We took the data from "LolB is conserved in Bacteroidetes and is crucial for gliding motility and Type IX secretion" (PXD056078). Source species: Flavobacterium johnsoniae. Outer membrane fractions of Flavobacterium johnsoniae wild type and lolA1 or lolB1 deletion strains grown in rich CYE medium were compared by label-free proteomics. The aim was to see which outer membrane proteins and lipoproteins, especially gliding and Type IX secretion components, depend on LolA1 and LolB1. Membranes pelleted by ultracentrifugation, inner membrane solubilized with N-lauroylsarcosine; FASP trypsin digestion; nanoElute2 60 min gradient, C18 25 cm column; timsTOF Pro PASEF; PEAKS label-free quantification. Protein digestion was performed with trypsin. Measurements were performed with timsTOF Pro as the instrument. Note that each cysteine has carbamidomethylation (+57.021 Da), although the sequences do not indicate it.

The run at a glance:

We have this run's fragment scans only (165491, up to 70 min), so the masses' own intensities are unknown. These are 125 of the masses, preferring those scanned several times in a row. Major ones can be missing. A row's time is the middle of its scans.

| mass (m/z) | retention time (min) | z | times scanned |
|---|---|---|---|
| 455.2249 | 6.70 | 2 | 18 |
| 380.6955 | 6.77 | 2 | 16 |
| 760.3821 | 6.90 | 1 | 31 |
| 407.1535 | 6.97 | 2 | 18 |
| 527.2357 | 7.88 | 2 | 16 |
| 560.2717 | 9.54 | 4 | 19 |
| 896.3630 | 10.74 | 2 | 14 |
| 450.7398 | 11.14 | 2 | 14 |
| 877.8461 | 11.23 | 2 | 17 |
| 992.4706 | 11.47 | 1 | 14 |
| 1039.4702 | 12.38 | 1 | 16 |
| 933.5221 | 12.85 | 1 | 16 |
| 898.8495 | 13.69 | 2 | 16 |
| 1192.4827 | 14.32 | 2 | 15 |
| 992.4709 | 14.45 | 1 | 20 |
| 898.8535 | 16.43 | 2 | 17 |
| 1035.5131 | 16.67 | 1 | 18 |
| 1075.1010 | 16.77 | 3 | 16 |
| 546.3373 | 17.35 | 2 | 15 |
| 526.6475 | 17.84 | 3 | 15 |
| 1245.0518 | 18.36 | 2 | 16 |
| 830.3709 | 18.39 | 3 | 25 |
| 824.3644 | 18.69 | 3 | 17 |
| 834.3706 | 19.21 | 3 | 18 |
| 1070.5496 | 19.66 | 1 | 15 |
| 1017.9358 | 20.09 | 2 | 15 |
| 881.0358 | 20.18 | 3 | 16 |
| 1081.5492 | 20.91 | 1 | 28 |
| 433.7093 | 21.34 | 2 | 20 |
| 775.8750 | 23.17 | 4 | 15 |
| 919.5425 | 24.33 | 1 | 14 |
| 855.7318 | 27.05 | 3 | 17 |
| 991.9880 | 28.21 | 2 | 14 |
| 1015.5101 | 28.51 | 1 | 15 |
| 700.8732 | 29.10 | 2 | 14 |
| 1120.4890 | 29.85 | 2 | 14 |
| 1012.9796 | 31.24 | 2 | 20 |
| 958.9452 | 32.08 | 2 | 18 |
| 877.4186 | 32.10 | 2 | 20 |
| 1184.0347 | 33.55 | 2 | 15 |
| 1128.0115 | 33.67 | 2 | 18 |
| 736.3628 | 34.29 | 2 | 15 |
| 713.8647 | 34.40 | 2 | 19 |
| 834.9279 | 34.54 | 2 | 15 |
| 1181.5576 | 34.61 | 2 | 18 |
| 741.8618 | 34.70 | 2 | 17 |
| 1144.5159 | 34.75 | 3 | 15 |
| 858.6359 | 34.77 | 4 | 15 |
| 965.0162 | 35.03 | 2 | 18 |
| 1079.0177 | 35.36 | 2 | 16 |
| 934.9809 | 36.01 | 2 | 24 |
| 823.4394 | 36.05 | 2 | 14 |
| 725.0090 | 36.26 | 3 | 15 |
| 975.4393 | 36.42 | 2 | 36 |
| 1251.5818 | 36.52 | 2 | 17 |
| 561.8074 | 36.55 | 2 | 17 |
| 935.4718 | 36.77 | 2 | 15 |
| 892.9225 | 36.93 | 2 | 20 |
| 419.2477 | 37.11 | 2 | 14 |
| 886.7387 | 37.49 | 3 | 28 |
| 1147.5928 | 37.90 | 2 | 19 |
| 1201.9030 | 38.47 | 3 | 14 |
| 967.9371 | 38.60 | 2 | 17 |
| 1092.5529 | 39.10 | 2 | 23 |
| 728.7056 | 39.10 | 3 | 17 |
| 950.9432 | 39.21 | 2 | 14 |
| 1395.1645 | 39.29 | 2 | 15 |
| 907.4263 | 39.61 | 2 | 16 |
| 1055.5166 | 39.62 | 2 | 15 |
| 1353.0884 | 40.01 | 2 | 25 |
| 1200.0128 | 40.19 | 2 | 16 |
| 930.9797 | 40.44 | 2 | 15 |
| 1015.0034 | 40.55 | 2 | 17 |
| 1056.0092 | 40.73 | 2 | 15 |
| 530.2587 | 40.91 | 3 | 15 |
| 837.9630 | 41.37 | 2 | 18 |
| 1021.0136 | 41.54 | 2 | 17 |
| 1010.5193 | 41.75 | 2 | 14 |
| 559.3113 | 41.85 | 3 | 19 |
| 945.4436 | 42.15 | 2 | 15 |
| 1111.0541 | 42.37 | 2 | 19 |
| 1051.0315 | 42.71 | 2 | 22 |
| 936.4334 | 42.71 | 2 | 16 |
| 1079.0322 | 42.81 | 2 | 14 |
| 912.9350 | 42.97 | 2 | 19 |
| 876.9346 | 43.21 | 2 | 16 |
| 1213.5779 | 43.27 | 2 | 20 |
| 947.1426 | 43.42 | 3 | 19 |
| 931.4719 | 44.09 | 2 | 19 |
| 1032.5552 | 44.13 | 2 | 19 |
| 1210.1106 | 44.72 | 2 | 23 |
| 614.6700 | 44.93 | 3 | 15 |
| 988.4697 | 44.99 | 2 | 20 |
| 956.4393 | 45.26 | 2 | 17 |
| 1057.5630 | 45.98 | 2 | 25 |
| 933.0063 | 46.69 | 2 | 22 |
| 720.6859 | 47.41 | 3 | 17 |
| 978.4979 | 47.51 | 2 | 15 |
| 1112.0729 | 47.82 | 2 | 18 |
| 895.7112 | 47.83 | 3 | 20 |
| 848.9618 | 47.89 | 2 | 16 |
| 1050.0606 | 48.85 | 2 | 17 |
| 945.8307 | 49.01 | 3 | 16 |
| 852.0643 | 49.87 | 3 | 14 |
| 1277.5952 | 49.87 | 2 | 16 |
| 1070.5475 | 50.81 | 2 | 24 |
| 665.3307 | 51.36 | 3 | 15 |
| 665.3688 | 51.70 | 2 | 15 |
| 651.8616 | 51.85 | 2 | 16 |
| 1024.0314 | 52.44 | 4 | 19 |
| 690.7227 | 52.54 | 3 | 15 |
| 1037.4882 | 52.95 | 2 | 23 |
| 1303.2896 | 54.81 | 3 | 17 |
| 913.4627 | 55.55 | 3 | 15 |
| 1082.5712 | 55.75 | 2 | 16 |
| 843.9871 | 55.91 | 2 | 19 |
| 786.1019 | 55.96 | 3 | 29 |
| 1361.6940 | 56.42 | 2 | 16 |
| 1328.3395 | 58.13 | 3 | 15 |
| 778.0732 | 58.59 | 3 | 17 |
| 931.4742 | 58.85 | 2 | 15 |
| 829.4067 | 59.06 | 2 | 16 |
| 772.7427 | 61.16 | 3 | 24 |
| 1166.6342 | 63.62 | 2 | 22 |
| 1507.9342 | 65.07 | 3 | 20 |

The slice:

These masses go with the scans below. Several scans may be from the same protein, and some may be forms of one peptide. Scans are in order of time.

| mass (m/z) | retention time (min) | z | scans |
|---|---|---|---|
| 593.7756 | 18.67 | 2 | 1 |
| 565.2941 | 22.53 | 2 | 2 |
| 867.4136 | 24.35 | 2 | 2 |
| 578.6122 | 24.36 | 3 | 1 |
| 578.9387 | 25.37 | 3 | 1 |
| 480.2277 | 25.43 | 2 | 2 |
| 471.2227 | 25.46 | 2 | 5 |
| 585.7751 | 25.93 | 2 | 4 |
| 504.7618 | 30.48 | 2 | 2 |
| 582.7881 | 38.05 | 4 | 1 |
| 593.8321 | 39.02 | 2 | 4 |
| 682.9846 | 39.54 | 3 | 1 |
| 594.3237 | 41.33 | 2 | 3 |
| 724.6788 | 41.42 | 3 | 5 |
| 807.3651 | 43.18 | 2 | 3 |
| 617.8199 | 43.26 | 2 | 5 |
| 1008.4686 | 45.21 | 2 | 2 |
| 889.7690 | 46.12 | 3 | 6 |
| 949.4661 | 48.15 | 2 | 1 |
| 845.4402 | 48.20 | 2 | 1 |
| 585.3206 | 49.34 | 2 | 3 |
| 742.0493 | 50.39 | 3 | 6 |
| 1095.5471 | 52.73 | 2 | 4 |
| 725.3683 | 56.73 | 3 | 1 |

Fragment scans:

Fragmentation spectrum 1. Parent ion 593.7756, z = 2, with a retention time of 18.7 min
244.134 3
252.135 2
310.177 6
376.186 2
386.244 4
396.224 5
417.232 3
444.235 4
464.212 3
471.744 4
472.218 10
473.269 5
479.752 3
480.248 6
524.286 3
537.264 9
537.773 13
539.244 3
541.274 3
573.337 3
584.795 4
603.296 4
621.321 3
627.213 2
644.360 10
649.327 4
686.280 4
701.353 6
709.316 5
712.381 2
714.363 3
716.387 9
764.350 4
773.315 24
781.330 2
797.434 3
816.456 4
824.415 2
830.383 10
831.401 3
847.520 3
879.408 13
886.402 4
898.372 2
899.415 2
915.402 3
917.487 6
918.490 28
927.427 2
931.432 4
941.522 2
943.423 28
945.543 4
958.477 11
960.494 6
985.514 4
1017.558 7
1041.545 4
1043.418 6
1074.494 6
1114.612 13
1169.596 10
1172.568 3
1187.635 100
Peaks accounted for: 376.186 y3, 539.244 y4, 686.280 y5, 773.315 y6, 886.402 y7, 943.423 y8, 472.218 y8++, 244.134 b3, 709.316 y6-CH4SO, 396.224 b5-H2O
First choice: SGVGISM(+15.99)YNDK (prob. 99%)
Protein: Type IX secretion system membrane protein, PorP/SprF family (SAMN05444388_108157, A0A1M5RI41)

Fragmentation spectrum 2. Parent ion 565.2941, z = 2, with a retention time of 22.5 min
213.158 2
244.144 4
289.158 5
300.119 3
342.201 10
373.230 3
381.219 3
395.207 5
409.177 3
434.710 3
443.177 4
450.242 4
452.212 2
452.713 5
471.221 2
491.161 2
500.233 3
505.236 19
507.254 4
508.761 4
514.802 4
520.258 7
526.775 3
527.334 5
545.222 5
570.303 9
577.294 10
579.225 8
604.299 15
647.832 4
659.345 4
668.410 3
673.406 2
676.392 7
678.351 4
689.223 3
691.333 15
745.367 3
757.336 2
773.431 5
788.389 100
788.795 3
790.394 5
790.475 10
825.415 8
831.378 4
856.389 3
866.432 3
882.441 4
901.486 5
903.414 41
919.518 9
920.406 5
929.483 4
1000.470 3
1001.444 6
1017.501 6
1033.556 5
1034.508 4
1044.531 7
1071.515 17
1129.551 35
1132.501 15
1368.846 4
Peaks accounted for: 289.158 y2, 505.236 y4, 604.299 y5, 691.333 y6, 788.389 y7, 903.414 y8, 452.212 y8++, 508.761 y9++, 342.201 b3, 500.233 y9-NH3++, 300.119 int DPS
First choice: ILDPSVTDNR (prob. 99%)
Protein: Type IX secretion system membrane protein, PorP/SprF family (SAMN05444388_108157, A0A1M5RI41)

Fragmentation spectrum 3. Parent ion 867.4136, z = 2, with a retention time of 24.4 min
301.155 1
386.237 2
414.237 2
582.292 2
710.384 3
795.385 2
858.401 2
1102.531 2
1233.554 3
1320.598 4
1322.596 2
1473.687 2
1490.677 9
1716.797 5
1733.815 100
Compared with scan 1, the neutral mass is about 547.28 Da heavier. Shifted by that mass: scan 1's y5 to 1233.554 (y10 here), y6 to 1320.598 (y11 here), y8 to 1490.677 (y13 here).
Peaks accounted for: 582.292 y5, 710.384 y6, 1102.531 y9, 1233.554 y10, 1320.598 y11, 1490.677 y13, 301.155 b4, 414.237 b5, 795.385 b8, 1473.687 y13-NH3, 858.401 parent-H2O++
First choice: SGVGISMYNDKNGYTK (prob. 99%)
Protein: Type IX secretion system membrane protein, PorP/SprF family (SAMN05444388_108157, A0A1M5RI41)

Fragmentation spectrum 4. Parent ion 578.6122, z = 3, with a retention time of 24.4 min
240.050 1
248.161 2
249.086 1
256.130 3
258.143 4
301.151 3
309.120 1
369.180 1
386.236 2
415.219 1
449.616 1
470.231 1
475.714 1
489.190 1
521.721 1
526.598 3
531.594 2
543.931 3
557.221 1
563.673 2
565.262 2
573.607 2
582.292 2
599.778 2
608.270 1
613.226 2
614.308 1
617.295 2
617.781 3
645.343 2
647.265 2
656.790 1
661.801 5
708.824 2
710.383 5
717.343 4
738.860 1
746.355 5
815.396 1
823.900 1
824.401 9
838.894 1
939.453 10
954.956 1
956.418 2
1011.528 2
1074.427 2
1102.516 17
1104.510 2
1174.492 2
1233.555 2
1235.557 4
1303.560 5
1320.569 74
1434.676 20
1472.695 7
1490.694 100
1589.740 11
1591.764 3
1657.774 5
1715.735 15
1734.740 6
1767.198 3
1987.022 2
The same neutral mass as scan 3, in a different charge state and at about the same time. Shared peaks include that scan's b4, y5, y6, y9, y10 and y13.
Peaks accounted for: 248.161 y2, 582.292 y5, 710.383 y6, 939.453 y8, 470.231 y8++, 1102.516 y9, 1233.555 y10, 717.343 y12++, 1490.694 y13, 823.900 y15++, 301.151 b4, 565.262 y5-NH3, 608.270 y10-H2O++, 1303.560 y11-NH3, 708.824 y12-NH3++, 1472.695 y13-H2O, 258.143 int GIS
First choice: SGVGISMYNDKNGYTK (prob. 99%)
Protein: Type IX secretion system membrane protein, PorP/SprF family (SAMN05444388_108157, A0A1M5RI41)

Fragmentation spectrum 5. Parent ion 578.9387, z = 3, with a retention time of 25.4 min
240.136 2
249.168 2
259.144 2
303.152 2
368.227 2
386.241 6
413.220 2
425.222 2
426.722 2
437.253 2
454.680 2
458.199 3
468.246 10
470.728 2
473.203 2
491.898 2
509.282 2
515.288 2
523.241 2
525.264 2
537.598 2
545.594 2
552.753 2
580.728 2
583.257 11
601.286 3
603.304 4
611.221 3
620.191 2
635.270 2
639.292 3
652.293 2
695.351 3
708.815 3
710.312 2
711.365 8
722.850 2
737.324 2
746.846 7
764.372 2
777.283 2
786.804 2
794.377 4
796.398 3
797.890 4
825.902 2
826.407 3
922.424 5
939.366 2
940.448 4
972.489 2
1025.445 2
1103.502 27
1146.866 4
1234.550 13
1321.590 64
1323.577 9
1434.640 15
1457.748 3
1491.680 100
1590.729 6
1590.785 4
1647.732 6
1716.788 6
Against scan 4, this peptide measures about 0.98 Da heavier. Shifted by that mass, divided by the ion's charge: scan 4's y6 to 711.365, y8 to 940.448, y8++ to 470.728, y9 to 1103.502, y10 to 1234.550.
Peaks accounted for: 468.246 y4, 711.365 y6, 826.407 y7, 940.448 y8, 470.728 y8++, 1103.502 y9, 1234.550 y10, 1321.590 y11, 1434.640 y12, 1491.680 y13, 1590.729 y14, 922.424 y8-H2O, 652.293 y11-H2O++, 708.815 y12-H2O++, 737.324 y13-H2O++, 473.203 int NDKN(+0.98)
First choice: SGVGISMYNDKN(+0.98)GYTK (prob. 98%)
Protein: Type IX secretion system membrane protein, PorP/SprF family (SAMN05444388_108157, A0A1M5RI41)

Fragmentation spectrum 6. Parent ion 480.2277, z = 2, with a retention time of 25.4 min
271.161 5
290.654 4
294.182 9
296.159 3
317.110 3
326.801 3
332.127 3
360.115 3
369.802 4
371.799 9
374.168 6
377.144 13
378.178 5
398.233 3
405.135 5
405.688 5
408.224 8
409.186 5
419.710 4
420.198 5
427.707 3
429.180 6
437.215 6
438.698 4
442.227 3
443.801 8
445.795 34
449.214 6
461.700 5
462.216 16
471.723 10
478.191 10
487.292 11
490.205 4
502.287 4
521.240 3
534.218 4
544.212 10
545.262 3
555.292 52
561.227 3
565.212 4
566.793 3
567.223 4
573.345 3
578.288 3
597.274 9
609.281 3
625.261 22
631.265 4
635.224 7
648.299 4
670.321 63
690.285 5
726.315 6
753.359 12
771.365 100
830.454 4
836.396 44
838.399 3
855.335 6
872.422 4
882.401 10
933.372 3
Peaks accounted for: 294.182 y2, 408.224 y3, 555.292 y4, 670.321 y5, 771.365 y6, 872.422 y7, 753.359 y6-H2O, 427.707 y7-H2O++, 534.218 b5-H2O, 377.144 int DFN, 409.186 int FNF, 478.191 int TDFN
First choice: STTDFNFK (prob. 99%)
Protein: Type IX secretion system membrane protein, PorP/SprF family (SAMN05444388_108157, A0A1M5RI41)

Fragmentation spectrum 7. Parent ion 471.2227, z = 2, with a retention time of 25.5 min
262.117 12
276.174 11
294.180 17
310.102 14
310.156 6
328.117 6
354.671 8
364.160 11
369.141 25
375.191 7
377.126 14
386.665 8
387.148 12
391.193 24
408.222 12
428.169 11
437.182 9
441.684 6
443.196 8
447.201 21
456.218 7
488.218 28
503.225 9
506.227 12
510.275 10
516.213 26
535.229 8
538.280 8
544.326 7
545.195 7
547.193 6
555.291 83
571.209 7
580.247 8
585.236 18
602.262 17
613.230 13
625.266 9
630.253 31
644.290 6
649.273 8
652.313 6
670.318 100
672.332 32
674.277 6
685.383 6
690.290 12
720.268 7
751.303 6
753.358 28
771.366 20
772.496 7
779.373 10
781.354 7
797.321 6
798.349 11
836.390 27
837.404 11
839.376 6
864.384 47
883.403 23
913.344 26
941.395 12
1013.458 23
Against scan 6, the neutral mass is about 18.01 Da lighter. The peaks in common include that scan's y2, y3, y4, y5 and y6.
Peaks accounted for: 294.180 y2, 408.222 y3, 555.291 y4, 670.318 y5, 771.366 y6, 387.148 b4, 391.193 y3-NH3, 652.313 y5-H2O, 753.358 y6-H2O, 836.390 y7-H2O, 369.141 b4-H2O, 516.213 b5-H2O, 630.253 b6-H2O, 262.117 int FN
First choice: ST(-18.01)TDFNFK (prob. 60%); alternatively S(-18.01)TTDFNFK (prob. 15%); alternatively STT(-18.01)DFNFK (prob. 10%)
The doubt is over which residue is modified.
Protein: Type IX secretion system membrane protein, PorP/SprF family (SAMN05444388_108157, A0A1M5RI41)

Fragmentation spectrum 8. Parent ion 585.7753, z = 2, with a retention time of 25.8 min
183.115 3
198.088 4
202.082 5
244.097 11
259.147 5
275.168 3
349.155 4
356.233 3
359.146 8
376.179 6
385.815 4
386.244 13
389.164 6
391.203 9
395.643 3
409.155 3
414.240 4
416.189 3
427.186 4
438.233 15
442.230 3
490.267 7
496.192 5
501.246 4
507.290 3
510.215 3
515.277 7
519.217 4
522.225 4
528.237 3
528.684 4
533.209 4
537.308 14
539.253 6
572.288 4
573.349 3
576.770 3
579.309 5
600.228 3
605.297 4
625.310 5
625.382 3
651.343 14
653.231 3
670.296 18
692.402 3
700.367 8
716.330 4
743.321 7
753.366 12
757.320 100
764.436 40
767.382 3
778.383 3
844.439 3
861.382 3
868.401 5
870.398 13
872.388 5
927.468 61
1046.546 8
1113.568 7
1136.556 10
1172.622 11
Against scan 1, this peptide measures about 16.00 Da lighter. The peaks in common include scan 1's y3 and y4. Moved by the same mass: that scan's y6 to 757.320, y7 to 870.398.
Peaks accounted for: 376.179 y3, 539.253 y4, 670.296 y5, 757.320 y6, 870.398 y7, 414.240 b5, 522.225 y4-NH3, 427.186 y7-NH3++, 386.244 a5, 576.770 parent-H2O++, 409.155 int MYN, 496.192 int SMYN
First choice: SGVGISMYNDK (prob. 99%)
Protein: Type IX secretion system membrane protein, PorP/SprF family (SAMN05444388_108157, A0A1M5RI41)

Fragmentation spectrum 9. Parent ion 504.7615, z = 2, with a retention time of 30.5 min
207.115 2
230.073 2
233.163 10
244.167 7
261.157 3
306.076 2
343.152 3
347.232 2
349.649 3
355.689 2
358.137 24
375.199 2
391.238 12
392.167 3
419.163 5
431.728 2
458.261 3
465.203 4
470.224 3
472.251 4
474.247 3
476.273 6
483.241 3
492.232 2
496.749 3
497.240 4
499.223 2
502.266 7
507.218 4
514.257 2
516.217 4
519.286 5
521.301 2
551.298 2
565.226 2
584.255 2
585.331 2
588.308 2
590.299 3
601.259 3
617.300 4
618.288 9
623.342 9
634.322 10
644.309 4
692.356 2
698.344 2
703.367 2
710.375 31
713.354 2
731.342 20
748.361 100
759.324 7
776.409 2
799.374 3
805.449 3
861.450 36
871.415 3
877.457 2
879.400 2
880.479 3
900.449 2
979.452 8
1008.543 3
Peaks accounted for: 244.167 y2, 391.238 y3, 519.286 y4, 634.322 y5, 748.361 y6, 861.450 y7, 261.157 b2, 375.199 b3, 618.288 b5, 502.266 y4-NH3, 617.300 y5-NH3, 731.342 y6-NH3, 601.259 b5-NH3, 233.163 a2, 358.137 int NDQ
First choice: FLNDQFPK (prob. 99%)
Protein: Type IX secretion system membrane protein, PorP/SprF family (SAMN05444388_108157, A0A1M5RI41)

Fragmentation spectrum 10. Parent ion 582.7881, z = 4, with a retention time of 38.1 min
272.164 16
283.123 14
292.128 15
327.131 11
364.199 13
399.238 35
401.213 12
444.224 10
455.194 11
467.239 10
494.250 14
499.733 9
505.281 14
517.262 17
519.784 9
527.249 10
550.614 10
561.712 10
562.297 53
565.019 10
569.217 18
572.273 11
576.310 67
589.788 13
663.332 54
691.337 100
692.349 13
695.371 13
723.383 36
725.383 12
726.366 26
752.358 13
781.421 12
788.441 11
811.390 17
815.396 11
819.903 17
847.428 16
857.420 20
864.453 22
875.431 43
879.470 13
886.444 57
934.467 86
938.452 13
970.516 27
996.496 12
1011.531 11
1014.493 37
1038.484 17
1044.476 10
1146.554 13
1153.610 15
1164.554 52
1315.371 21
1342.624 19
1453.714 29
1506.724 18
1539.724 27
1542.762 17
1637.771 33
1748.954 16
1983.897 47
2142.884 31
Peaks accounted for: 505.281 y4, 576.310 y5, 723.383 y6, 886.444 y7, 1014.493 y8, 1453.714 y11, 1637.771 y13, 399.238 b3, 562.297 b4, 691.337 b5, 875.431 b7, 401.213 y3-NH3, 996.496 y8-H2O, 857.420 b7-H2O, 970.516 b8-H2O, 847.428 a7, 455.194 int YYQ, 527.249 int SIYY, 752.358 int PSIYYQ
First choice: RIEYEPSIYYQYFASDKR (prob. 99%)
Protein: Type IX secretion system membrane protein, PorP/SprF family (SAMN05444388_108157, A0A1M5RI41)

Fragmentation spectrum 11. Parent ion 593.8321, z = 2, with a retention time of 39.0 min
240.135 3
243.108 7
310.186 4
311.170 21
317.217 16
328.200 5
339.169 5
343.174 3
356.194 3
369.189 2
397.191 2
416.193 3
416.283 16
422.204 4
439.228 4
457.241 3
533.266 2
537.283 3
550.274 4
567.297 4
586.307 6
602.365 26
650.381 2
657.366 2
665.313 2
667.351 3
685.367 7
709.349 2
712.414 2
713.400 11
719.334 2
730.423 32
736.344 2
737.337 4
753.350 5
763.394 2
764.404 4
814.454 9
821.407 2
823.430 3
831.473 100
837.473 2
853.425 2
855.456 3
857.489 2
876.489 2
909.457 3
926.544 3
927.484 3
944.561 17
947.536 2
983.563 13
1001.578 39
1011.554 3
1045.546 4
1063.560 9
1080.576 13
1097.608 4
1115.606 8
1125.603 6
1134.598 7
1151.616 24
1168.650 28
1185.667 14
Peaks accounted for: 317.217 y3, 416.283 y4, 602.365 y5, 730.423 y6, 831.473 y7, 944.561 y8, 1001.578 y9, 1115.606 y10, 243.108 b3, 356.194 b4, 457.241 b5, 927.484 b9, 713.400 y6-NH3, 814.454 y7-NH3, 926.544 y8-H2O, 983.563 y9-H2O, 1097.608 y10-H2O, 339.169 b4-NH3, 439.228 b5-H2O, 567.297 b6-H2O, 853.425 b8-NH3, 909.457 b9-H2O, 328.200 a4, 343.174 int WVG, 416.193 int TQW
First choice: ANGLTQWVGIK (prob. 99%)
Protein: Type IX secretion system membrane protein, PorP/SprF family (SAMN05444388_108157, A0A1M5RI41)

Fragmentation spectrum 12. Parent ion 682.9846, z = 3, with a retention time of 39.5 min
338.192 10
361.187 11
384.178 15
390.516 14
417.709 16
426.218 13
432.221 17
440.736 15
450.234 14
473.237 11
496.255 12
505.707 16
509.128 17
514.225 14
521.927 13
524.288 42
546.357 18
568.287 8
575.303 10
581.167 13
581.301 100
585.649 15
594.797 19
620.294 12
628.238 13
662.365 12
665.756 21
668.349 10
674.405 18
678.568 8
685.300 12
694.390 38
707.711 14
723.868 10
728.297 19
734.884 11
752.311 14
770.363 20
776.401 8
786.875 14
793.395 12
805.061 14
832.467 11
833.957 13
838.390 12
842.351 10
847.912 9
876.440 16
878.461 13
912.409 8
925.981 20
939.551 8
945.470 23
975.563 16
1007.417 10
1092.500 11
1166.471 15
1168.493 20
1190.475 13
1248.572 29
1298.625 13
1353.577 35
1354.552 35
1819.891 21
Peaks accounted for: 524.288 y4, 581.301 y5, 694.390 y6, 440.736 y7++, 1353.577 b9, 432.221 y7-NH3++, 594.797 y9-H2O++, 628.238 int DYYW
First choice: YNRYEDYYWIGVSYR (prob. 90%)
Protein: Type IX secretion system membrane protein, PorP/SprF family (SAMN05444388_108157, A0A1M5RI41)

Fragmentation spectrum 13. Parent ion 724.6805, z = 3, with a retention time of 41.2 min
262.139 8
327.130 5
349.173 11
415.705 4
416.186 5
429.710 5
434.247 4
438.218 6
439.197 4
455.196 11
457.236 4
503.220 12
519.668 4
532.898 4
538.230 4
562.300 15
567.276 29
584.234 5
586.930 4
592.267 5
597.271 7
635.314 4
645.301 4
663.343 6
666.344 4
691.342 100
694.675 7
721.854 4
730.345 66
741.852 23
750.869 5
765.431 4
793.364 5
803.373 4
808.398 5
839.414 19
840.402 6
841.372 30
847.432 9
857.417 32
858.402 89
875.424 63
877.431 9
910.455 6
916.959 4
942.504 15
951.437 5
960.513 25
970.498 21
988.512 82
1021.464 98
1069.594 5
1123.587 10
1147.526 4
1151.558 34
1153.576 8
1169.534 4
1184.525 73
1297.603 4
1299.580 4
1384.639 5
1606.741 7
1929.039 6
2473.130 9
Against scan 10, the neutral mass is about 156.10 Da lighter. Shared peaks include scan 10's b4, b5 and b7. Shifted by that mass: scan 10's y4 to 349.173 (y3 here), y6 to 567.276 (y5 here), y7 to 730.345 (y6 here), y8 to 858.402 (y7 here), y11 to 1297.603 (y10 here).
Peaks accounted for: 262.139 y2, 349.173 y3, 567.276 y5, 730.345 y6, 858.402 y7, 429.710 y7++, 1021.464 y8, 1184.525 y9, 1297.603 y10, 1384.639 y11, 562.300 b4, 691.342 b5, 875.424 b7, 438.218 b7++, 988.512 b8, 1151.558 b9, 721.854 b11++, 803.373 b12++, 840.402 y7-H2O, 841.372 y7-NH3, 857.417 b7-H2O, 970.498 b8-H2O, 663.343 a5, 847.432 a7, 960.513 a8, 1123.587 a9, 439.197 int QYF, 455.196 int YYQ
First choice: RIEYEPSIYYQYFASDK (prob. 99%)
Protein: Type IX secretion system membrane protein, PorP/SprF family (SAMN05444388_108157, A0A1M5RI41)

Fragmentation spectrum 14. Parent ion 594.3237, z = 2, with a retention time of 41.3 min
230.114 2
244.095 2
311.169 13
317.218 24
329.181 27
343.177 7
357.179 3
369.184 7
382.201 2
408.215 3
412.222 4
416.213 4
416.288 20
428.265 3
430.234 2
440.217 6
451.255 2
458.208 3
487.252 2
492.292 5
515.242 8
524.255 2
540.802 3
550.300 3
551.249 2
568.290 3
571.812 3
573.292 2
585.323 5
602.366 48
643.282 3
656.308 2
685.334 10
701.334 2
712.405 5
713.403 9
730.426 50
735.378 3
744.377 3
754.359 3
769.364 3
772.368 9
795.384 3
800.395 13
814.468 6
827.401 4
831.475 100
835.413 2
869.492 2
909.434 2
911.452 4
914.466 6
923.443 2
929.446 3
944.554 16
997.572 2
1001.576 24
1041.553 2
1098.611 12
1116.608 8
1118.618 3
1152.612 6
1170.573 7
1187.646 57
Against scan 11, this peptide measures about 0.98 Da heavier. Shared peaks include scan 11's y3, y4, y5, y6, y7, y8 and y9. Shifted by that mass: scan 11's b3 to 244.095, b4 to 357.179, y10 to 1116.608.
Peaks accounted for: 317.218 y3, 416.288 y4, 602.366 y5, 730.426 y6, 831.475 y7, 944.554 y8, 1001.576 y9, 1116.608 y10, 244.095 b3, 357.179 b4, 772.368 b7, 1041.553 b10, 713.403 y6-NH3, 492.292 y9-H2O++, 1098.611 y10-H2O, 550.300 y10-NH3++, 440.217 b5-H2O, 754.359 b7-H2O, 329.181 a4, 585.323 parent-H2O++, 1187.646 parent, 230.114 int TQ, 343.177 int WVG
First choice: AN(+0.98)GLTQWVGIK (prob. 99%)
Protein: Type IX secretion system membrane protein, PorP/SprF family (SAMN05444388_108157, A0A1M5RI41)

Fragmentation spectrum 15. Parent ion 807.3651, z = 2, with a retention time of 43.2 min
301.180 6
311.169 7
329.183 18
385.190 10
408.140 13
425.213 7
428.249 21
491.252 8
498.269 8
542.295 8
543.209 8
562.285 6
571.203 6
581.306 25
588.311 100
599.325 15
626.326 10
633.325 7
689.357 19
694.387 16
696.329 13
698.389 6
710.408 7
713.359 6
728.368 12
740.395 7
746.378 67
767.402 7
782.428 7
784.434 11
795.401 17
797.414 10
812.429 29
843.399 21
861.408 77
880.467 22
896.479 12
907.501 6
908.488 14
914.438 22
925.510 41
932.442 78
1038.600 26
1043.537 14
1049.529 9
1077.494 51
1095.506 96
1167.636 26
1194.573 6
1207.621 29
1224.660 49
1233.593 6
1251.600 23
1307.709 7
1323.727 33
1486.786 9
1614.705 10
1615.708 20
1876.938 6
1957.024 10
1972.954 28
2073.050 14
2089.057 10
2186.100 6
Peaks accounted for: 425.213 y3, 581.306 y5, 694.387 y6, 880.467 y7, 1043.537 y8, 408.140 b3, 571.203 b4, 543.209 a4
First choice: YEDYYWIGVSYR (prob. 90%)
Protein: Type IX secretion system membrane protein, PorP/SprF family (SAMN05444388_108157, A0A1M5RI41)
Likely interfering peptide: NTLVNGGGVILEGVYADGTPNTTR/3 at m/z 806.75, with 329.183 b3, 428.249 b4, 542.295 b5, 588.311 y5, 689.357 y6, 713.359 b8, 746.378 y7, 812.429 b9, 861.408 y8, 925.510 b10, 932.442 y9, 1038.600 b11, 1095.506 y10, 1167.636 b12, 1194.573 y11, 1224.660 b13, 1251.600 y12, 1323.727 b14, 1486.786 b15, 1876.938 y19

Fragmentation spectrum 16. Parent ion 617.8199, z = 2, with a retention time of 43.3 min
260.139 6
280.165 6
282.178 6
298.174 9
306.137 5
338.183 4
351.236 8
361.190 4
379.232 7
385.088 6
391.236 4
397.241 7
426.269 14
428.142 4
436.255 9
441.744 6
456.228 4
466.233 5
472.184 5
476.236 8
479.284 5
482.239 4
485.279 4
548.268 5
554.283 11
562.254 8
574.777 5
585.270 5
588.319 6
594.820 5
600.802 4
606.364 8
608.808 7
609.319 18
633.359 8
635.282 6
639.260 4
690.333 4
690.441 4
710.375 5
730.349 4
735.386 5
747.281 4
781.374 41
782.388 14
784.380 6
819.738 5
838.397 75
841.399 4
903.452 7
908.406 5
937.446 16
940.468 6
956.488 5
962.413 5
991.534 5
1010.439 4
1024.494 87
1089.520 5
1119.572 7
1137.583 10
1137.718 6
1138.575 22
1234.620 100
Peaks accounted for: 482.239 y4, 781.374 y7, 838.397 y8, 937.446 y9, 1024.494 y10, 1137.583 y11, 298.174 b3, 397.241 b4, 1119.572 y11-H2O, 280.165 b3-H2O, 379.232 b4-H2O, 436.255 b5-H2O, 735.386 b8-H2O, 608.808 parent-H2O++, 1234.620 parent
First choice: PLSVGPMAGFMK (prob. 99%)
Protein: Type IX secretion system membrane protein, PorP/SprF family (SAMN05444388_108157, A0A1M5RI41)

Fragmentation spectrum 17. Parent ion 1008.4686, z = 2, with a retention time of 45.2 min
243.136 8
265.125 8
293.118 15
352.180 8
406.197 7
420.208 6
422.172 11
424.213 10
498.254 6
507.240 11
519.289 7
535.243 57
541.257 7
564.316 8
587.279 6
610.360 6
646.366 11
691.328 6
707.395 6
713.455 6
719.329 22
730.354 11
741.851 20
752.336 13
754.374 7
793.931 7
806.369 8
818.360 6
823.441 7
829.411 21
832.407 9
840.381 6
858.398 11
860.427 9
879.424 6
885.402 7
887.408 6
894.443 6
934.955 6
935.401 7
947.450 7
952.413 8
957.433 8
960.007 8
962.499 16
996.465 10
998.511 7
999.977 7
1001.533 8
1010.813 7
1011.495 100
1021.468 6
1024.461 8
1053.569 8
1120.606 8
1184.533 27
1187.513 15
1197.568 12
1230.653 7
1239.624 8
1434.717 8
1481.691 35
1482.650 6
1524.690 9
Relative to scan 13, this peptide measures about 156.10 Da lighter. Recurring here: scan 13's y6, y7, y8 and y9. Moved by the same mass: scan 13's b4 to 406.197 (b3 here), b5 to 535.243 (b4 here), b7 to 719.329 (b6 here), b8 to 832.407 (b7 here).
Peaks accounted for: 420.208 y4, 730.354 y6, 858.398 y7, 1021.468 y8, 1184.533 y9, 1481.691 y12, 887.408 y14++, 243.136 b2, 406.197 b3, 535.243 b4, 719.329 b6, 832.407 b7, 840.381 y7-H2O
First choice: IEYEPSIYYQYFASDK (prob. 99%)
Protein: Type IX secretion system membrane protein, PorP/SprF family (SAMN05444388_108157, A0A1M5RI41)

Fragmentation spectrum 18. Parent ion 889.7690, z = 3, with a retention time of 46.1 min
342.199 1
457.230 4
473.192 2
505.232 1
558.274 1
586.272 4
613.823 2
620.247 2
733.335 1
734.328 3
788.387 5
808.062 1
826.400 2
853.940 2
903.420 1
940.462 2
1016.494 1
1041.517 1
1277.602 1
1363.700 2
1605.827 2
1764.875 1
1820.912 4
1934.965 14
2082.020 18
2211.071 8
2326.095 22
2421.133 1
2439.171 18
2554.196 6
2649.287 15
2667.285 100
Against scan 2, the neutral mass is about 1537.71 Da heavier. Recurring here: that scan's y4, y7 and y8. Shifted by that mass, divided by the ion's charge: that scan's y9++ to 1277.602 (y22++ here).
Peaks accounted for: 505.232 y4, 788.387 y7, 903.420 y8, 1016.494 y9, 613.823 y11++, 1363.700 y12, 1605.827 y14, 853.940 y15++, 1820.912 y16, 1934.965 y17, 2082.020 y18, 1041.517 y18++, 2211.071 y19, 2326.095 y20, 2439.171 y21, 2554.196 y22, 1277.602 y22++, 342.199 b3, 457.230 b4, 586.272 b5, 733.335 b6, 826.400 b14++, 1764.875 b15, 940.462 b16++, 2421.133 y21-H2O, 558.274 a5, 2667.285 parent
First choice: IDIDEFNNTIEHPILDPSVTDNR (prob. 99%)
Protein: Type IX secretion system membrane protein, PorP/SprF family (SAMN05444388_108157, A0A1M5RI41)

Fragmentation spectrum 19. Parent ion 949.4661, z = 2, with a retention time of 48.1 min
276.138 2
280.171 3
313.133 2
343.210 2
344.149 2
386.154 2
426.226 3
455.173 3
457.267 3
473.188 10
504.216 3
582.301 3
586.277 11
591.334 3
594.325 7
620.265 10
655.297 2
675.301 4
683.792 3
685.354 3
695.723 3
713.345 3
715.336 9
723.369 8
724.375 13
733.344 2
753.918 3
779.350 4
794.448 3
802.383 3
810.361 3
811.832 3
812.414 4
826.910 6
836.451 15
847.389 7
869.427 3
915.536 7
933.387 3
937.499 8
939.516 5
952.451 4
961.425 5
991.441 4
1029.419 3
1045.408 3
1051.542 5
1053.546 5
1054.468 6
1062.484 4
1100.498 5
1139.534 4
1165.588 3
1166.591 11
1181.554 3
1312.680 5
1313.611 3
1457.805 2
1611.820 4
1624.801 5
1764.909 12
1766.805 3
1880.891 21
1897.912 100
Relative to scan 18, the neutral mass is about 769.37 Da lighter. The peaks in common include scan 18's b5, b6 and b15. Moved by the same mass: scan 18's y12 to 594.325 (y5 here), y14 to 836.451 (y7 here), y16 to 1051.542 (y9 here), y17 to 1165.588 (y10 here).
Peaks accounted for: 457.267 y4, 594.325 y5, 723.369 y6, 836.451 y7, 937.499 y8, 1051.542 y9, 1165.588 y10, 586.277 b5, 733.344 b6, 847.389 b7, 961.425 b8, 1062.484 b9, 1764.909 b15, 826.910 y14-NH3++, 1766.805 y15-H2O, 715.336 b6-H2O, 1897.912 parent, 344.149 int DID, 473.188 int DIDE
First choice: IDIDEFNNTIEHPILD (prob. 99%)
Protein: Type IX secretion system membrane protein, PorP/SprF family (SAMN05444388_108157, A0A1M5RI41)

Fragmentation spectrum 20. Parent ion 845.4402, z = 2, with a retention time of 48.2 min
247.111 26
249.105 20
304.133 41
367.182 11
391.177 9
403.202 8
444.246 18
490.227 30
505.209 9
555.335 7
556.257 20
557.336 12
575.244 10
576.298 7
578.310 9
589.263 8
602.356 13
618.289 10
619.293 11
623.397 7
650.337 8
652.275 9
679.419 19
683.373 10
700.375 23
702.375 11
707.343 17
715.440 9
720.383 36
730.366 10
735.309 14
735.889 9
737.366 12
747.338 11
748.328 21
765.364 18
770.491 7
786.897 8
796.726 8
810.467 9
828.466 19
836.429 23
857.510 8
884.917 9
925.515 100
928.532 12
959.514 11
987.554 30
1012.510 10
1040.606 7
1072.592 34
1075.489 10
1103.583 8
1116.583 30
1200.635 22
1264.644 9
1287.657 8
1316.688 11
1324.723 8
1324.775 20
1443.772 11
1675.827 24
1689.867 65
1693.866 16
Relative to scan 9, the neutral mass is about 681.36 Da heavier. Shared peaks include scan 9's b5. Moved by the same mass: that scan's y2 to 925.515 (y9 here), y3 to 1072.592 (y10 here).
Peaks accounted for: 247.111 y2, 304.133 y3, 403.202 y4, 700.375 y7, 828.466 y8, 925.515 y9, 1072.592 y10, 490.227 b4, 618.289 b5, 765.364 b6, 1200.635 b10, 1287.657 b11, 1443.772 b13, 810.467 y8-H2O, 747.338 b6-H2O, 748.328 b6-NH3, 737.366 a6, 836.429 parent-H2O++, 1689.867 parent
First choice: FLNDQFPKPLSVGPM (prob. 99%)
Protein: Type IX secretion system membrane protein, PorP/SprF family (SAMN05444388_108157, A0A1M5RI41)

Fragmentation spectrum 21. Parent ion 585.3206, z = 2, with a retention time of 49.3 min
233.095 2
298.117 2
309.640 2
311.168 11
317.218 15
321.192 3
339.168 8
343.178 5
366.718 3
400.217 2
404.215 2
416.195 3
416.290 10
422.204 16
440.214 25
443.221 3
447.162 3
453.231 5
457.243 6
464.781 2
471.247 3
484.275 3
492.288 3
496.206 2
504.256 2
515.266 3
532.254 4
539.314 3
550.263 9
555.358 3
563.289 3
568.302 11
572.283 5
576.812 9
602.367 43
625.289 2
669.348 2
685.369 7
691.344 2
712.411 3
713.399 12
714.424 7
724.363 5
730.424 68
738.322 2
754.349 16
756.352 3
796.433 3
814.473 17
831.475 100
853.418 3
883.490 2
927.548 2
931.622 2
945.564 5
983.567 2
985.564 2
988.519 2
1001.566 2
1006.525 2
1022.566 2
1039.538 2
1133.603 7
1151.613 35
Compared with scan 11, this peptide measures about 17.02 Da lighter. Recurring here: that scan's y3, y4, y5, y6, y7 and y9. Moved by the same mass: scan 11's b4 to 339.168, b5 to 440.214.
Peaks accounted for: 317.218 y3, 416.290 y4, 602.367 y5, 730.424 y6, 831.475 y7, 1001.566 y9, 339.168 b4, 440.214 b5, 754.349 b7, 853.418 b8, 713.399 y6-NH3, 983.567 y9-H2O, 492.288 y9-H2O++, 422.204 b5-H2O, 550.263 b6-H2O, 576.812 parent-NH3++, 343.178 int WVG, 400.217 int GLTQ, 416.195 int TQW
First choice: AN(-17.03)GLTQWVGIK (prob. 75%)
Protein: Type IX secretion system membrane protein, PorP/SprF family (SAMN05444388_108157, A0A1M5RI41), if the peptide is right

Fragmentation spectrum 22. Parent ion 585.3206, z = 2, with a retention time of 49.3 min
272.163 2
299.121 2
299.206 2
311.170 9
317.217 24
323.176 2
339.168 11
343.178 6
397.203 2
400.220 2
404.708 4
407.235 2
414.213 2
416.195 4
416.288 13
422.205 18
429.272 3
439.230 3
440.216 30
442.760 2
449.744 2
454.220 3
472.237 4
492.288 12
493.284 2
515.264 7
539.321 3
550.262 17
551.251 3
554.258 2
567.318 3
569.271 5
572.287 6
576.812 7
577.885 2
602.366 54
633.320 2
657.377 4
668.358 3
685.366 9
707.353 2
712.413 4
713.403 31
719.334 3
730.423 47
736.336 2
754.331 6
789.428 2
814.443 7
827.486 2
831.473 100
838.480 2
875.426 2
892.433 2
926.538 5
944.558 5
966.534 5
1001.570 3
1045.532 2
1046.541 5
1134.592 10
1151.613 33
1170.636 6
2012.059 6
Compared with scan 11, the neutral mass is about 17.02 Da lighter. The peaks in common include scan 11's y3, y4, y5, y6, y7, y8 and y9. Shifted by that mass: scan 11's b4 to 339.168, b5 to 440.216.
Peaks accounted for: 317.217 y3, 416.288 y4, 602.366 y5, 730.423 y6, 831.473 y7, 944.558 y8, 1001.570 y9, 339.168 b4, 440.216 b5, 299.206 y3-H2O, 713.403 y6-NH3, 814.443 y7-NH3, 407.235 y7-H2O++, 926.538 y8-H2O, 492.288 y9-H2O++, 422.205 b5-H2O, 550.262 b6-H2O, 551.251 b6-NH3, 736.336 b7-H2O, 892.433 b9-H2O, 311.170 a4, 576.812 parent-NH3++, 272.163 int GLT, 343.178 int WVG, 400.220 int GLTQ, 414.213 int QWV, 416.195 int TQW, 515.264 int TQWV
First choice: AN(-17.03)GLTQWVGIK (prob. 70%)
Protein: Type IX secretion system membrane protein, PorP/SprF family (SAMN05444388_108157, A0A1M5RI41), if the peptide is right

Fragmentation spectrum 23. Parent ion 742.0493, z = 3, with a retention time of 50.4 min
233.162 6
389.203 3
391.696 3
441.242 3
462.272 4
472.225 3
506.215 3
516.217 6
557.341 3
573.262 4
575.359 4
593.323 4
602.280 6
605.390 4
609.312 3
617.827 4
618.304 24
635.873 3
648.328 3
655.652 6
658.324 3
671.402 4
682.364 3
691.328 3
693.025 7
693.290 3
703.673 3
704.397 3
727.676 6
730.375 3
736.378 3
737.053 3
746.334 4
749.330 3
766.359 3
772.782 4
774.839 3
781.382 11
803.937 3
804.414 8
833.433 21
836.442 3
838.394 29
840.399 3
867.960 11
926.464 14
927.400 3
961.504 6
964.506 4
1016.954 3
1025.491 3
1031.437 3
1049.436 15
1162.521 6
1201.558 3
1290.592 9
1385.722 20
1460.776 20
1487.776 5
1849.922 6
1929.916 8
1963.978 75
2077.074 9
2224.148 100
Against scan 20, the neutral mass is about 534.26 Da heavier. Shared peaks include scan 20's b5. Moved by the same mass: that scan's y2 to 781.382 (y7 here), y3 to 838.394 (y8 here).
Peaks accounted for: 781.382 y7, 838.394 y8, 617.827 y12++, 803.937 y15++, 867.960 y16++, 1849.922 y17, 1963.978 y18, 2077.074 y19, 693.025 y19+++, 618.304 b5, 836.442 b15++, 609.312 y12-NH3++, 472.225 b4-H2O, 233.162 a2, 736.378 parent-NH3+++, 2224.148 parent
First choice: FLNDQFPKPLSVGPMAGFMK (prob. 90%)
Protein: Type IX secretion system membrane protein, PorP/SprF family (SAMN05444388_108157, A0A1M5RI41)

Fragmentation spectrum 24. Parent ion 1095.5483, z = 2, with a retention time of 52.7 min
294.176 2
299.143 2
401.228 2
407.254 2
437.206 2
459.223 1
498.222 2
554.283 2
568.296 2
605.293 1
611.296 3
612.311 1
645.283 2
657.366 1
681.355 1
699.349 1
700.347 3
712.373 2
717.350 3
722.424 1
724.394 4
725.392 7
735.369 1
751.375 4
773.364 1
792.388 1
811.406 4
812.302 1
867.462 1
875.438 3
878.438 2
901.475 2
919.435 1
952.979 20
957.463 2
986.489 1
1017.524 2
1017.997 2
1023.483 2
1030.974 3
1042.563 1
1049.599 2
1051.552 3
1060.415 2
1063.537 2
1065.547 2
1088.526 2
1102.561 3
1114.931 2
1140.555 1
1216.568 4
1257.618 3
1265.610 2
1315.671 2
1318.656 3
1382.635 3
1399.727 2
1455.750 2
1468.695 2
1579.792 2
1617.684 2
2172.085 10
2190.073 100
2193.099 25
Peaks accounted for: 294.176 y2, 712.373 y6, 875.438 y7, 1102.561 y9, 1265.610 y10, 952.979 y16++, 498.222 b5, 611.296 b6, 724.394 b7, 811.406 b8, 1088.526 b10, 1216.568 b11, 1315.671 b12, 1579.792 b14, 957.463 y8-NH3, 2190.073 parent
First choice: GVEPDLLSNYQVYTGM(+15.99)IFK (prob. 99%)
Protein: Type IX secretion system membrane protein, PorP/SprF family (SAMN05444388_108157, A0A1M5RI41)

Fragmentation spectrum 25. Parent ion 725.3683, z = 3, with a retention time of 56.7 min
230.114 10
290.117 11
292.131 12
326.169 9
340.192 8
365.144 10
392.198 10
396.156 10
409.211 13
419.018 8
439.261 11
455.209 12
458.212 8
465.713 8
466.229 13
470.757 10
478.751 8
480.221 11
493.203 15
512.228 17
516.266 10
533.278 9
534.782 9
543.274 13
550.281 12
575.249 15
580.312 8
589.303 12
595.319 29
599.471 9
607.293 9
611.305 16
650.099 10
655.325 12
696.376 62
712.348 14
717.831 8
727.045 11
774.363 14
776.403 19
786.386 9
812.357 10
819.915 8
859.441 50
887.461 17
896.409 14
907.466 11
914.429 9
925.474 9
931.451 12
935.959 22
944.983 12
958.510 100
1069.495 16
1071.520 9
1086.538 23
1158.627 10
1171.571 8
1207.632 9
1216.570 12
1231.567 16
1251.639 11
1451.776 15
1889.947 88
Relative to scan 24, this peptide measures about 16.00 Da lighter. Recurring here: scan 24's b6. Shifted by that mass, divided by the ion's charge: scan 24's y6 to 696.376, y7 to 859.441, y16++ to 944.983.
Peaks accounted for: 696.376 y6, 859.441 y7, 958.510 y8, 944.983 y16++, 611.305 b6, 925.474 b9, 470.757 y8-H2O++, 534.782 y9-H2O++, 290.117 int TGM, 326.169 int VEP, 365.144 int SNY, 392.198 int MIF, 493.203 int SNYQ
First choice: GVEPDLLSNYQVYTGMIFK (prob. 90%)
Protein: Type IX secretion system membrane protein, PorP/SprF family (SAMN05444388_108157, A0A1M5RI41)

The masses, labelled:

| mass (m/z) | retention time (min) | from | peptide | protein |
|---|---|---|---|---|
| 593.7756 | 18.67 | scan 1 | SGVGISM(+15.99)YNDK | Type IX secretion system membrane protein, PorP/SprF family (A0A1M5RI41) |
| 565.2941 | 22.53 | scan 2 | ILDPSVTDNR | Type IX secretion system membrane protein, PorP/SprF family (A0A1M5RI41) |
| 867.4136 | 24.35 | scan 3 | SGVGISMYNDKNGYTK | Type IX secretion system membrane protein, PorP/SprF family (A0A1M5RI41) |
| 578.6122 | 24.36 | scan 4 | SGVGISMYNDKNGYTK | Type IX secretion system membrane protein, PorP/SprF family (A0A1M5RI41) |
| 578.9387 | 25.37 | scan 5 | SGVGISMYNDKN(+0.98)GYTK | Type IX secretion system membrane protein, PorP/SprF family (A0A1M5RI41) |
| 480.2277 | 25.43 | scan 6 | STTDFNFK | Type IX secretion system membrane protein, PorP/SprF family (A0A1M5RI41) |
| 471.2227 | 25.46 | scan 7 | ST(-18.01)TDFNFK (site uncertain) | Type IX secretion system membrane protein, PorP/SprF family (A0A1M5RI41) |
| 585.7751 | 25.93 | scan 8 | SGVGISMYNDK | Type IX secretion system membrane protein, PorP/SprF family (A0A1M5RI41) |
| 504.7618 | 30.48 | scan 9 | FLNDQFPK | Type IX secretion system membrane protein, PorP/SprF family (A0A1M5RI41) |
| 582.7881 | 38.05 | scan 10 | RIEYEPSIYYQYFASDKR | Type IX secretion system membrane protein, PorP/SprF family (A0A1M5RI41) |
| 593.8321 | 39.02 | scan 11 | ANGLTQWVGIK | Type IX secretion system membrane protein, PorP/SprF family (A0A1M5RI41) |
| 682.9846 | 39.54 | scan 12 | YNRYEDYYWIGVSYR | Type IX secretion system membrane protein, PorP/SprF family (A0A1M5RI41) |
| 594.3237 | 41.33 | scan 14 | AN(+0.98)GLTQWVGIK | Type IX secretion system membrane protein, PorP/SprF family (A0A1M5RI41) |
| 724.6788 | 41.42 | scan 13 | RIEYEPSIYYQYFASDK | Type IX secretion system membrane protein, PorP/SprF family (A0A1M5RI41) |
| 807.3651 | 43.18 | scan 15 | YEDYYWIGVSYR | Type IX secretion system membrane protein, PorP/SprF family (A0A1M5RI41) |
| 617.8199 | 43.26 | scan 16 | PLSVGPMAGFMK | Type IX secretion system membrane protein, PorP/SprF family (A0A1M5RI41) |
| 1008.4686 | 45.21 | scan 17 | IEYEPSIYYQYFASDK | Type IX secretion system membrane protein, PorP/SprF family (A0A1M5RI41) |
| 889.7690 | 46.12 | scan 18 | IDIDEFNNTIEHPILDPSVTDNR | Type IX secretion system membrane protein, PorP/SprF family (A0A1M5RI41) |
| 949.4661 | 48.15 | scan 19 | IDIDEFNNTIEHPILD | Type IX secretion system membrane protein, PorP/SprF family (A0A1M5RI41) |
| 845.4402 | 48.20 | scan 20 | FLNDQFPKPLSVGPM | Type IX secretion system membrane protein, PorP/SprF family (A0A1M5RI41) |
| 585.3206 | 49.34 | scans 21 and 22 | AN(-17.03)GLTQWVGIK (uncertain) | Type IX secretion system membrane protein, PorP/SprF family (A0A1M5RI41), if the peptide is right |
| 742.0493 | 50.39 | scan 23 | FLNDQFPKPLSVGPMAGFMK | Type IX secretion system membrane protein, PorP/SprF family (A0A1M5RI41) |
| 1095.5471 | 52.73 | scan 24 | GVEPDLLSNYQVYTGM(+15.99)IFK | Type IX secretion system membrane protein, PorP/SprF family (A0A1M5RI41) |
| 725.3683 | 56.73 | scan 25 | GVEPDLLSNYQVYTGMIFK | Type IX secretion system membrane protein, PorP/SprF family (A0A1M5RI41) |

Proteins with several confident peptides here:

- Scans 1, 2, 3, 4, 5, 6, 7, 8, 9, 10, 11, 12, 13, 14, 15, 16, 17, 18, 19, 20, 23, 24 and 25: 17 peptides of Type IX secretion system membrane protein, PorP/SprF family (SAMN05444388_108157, A0A1M5RI41). These scans cover residues 80-90, 108-123, 158-180, 217-235, 241-266 and 270-304 of its 352 residues. Scans 21 and 22 may belong here too.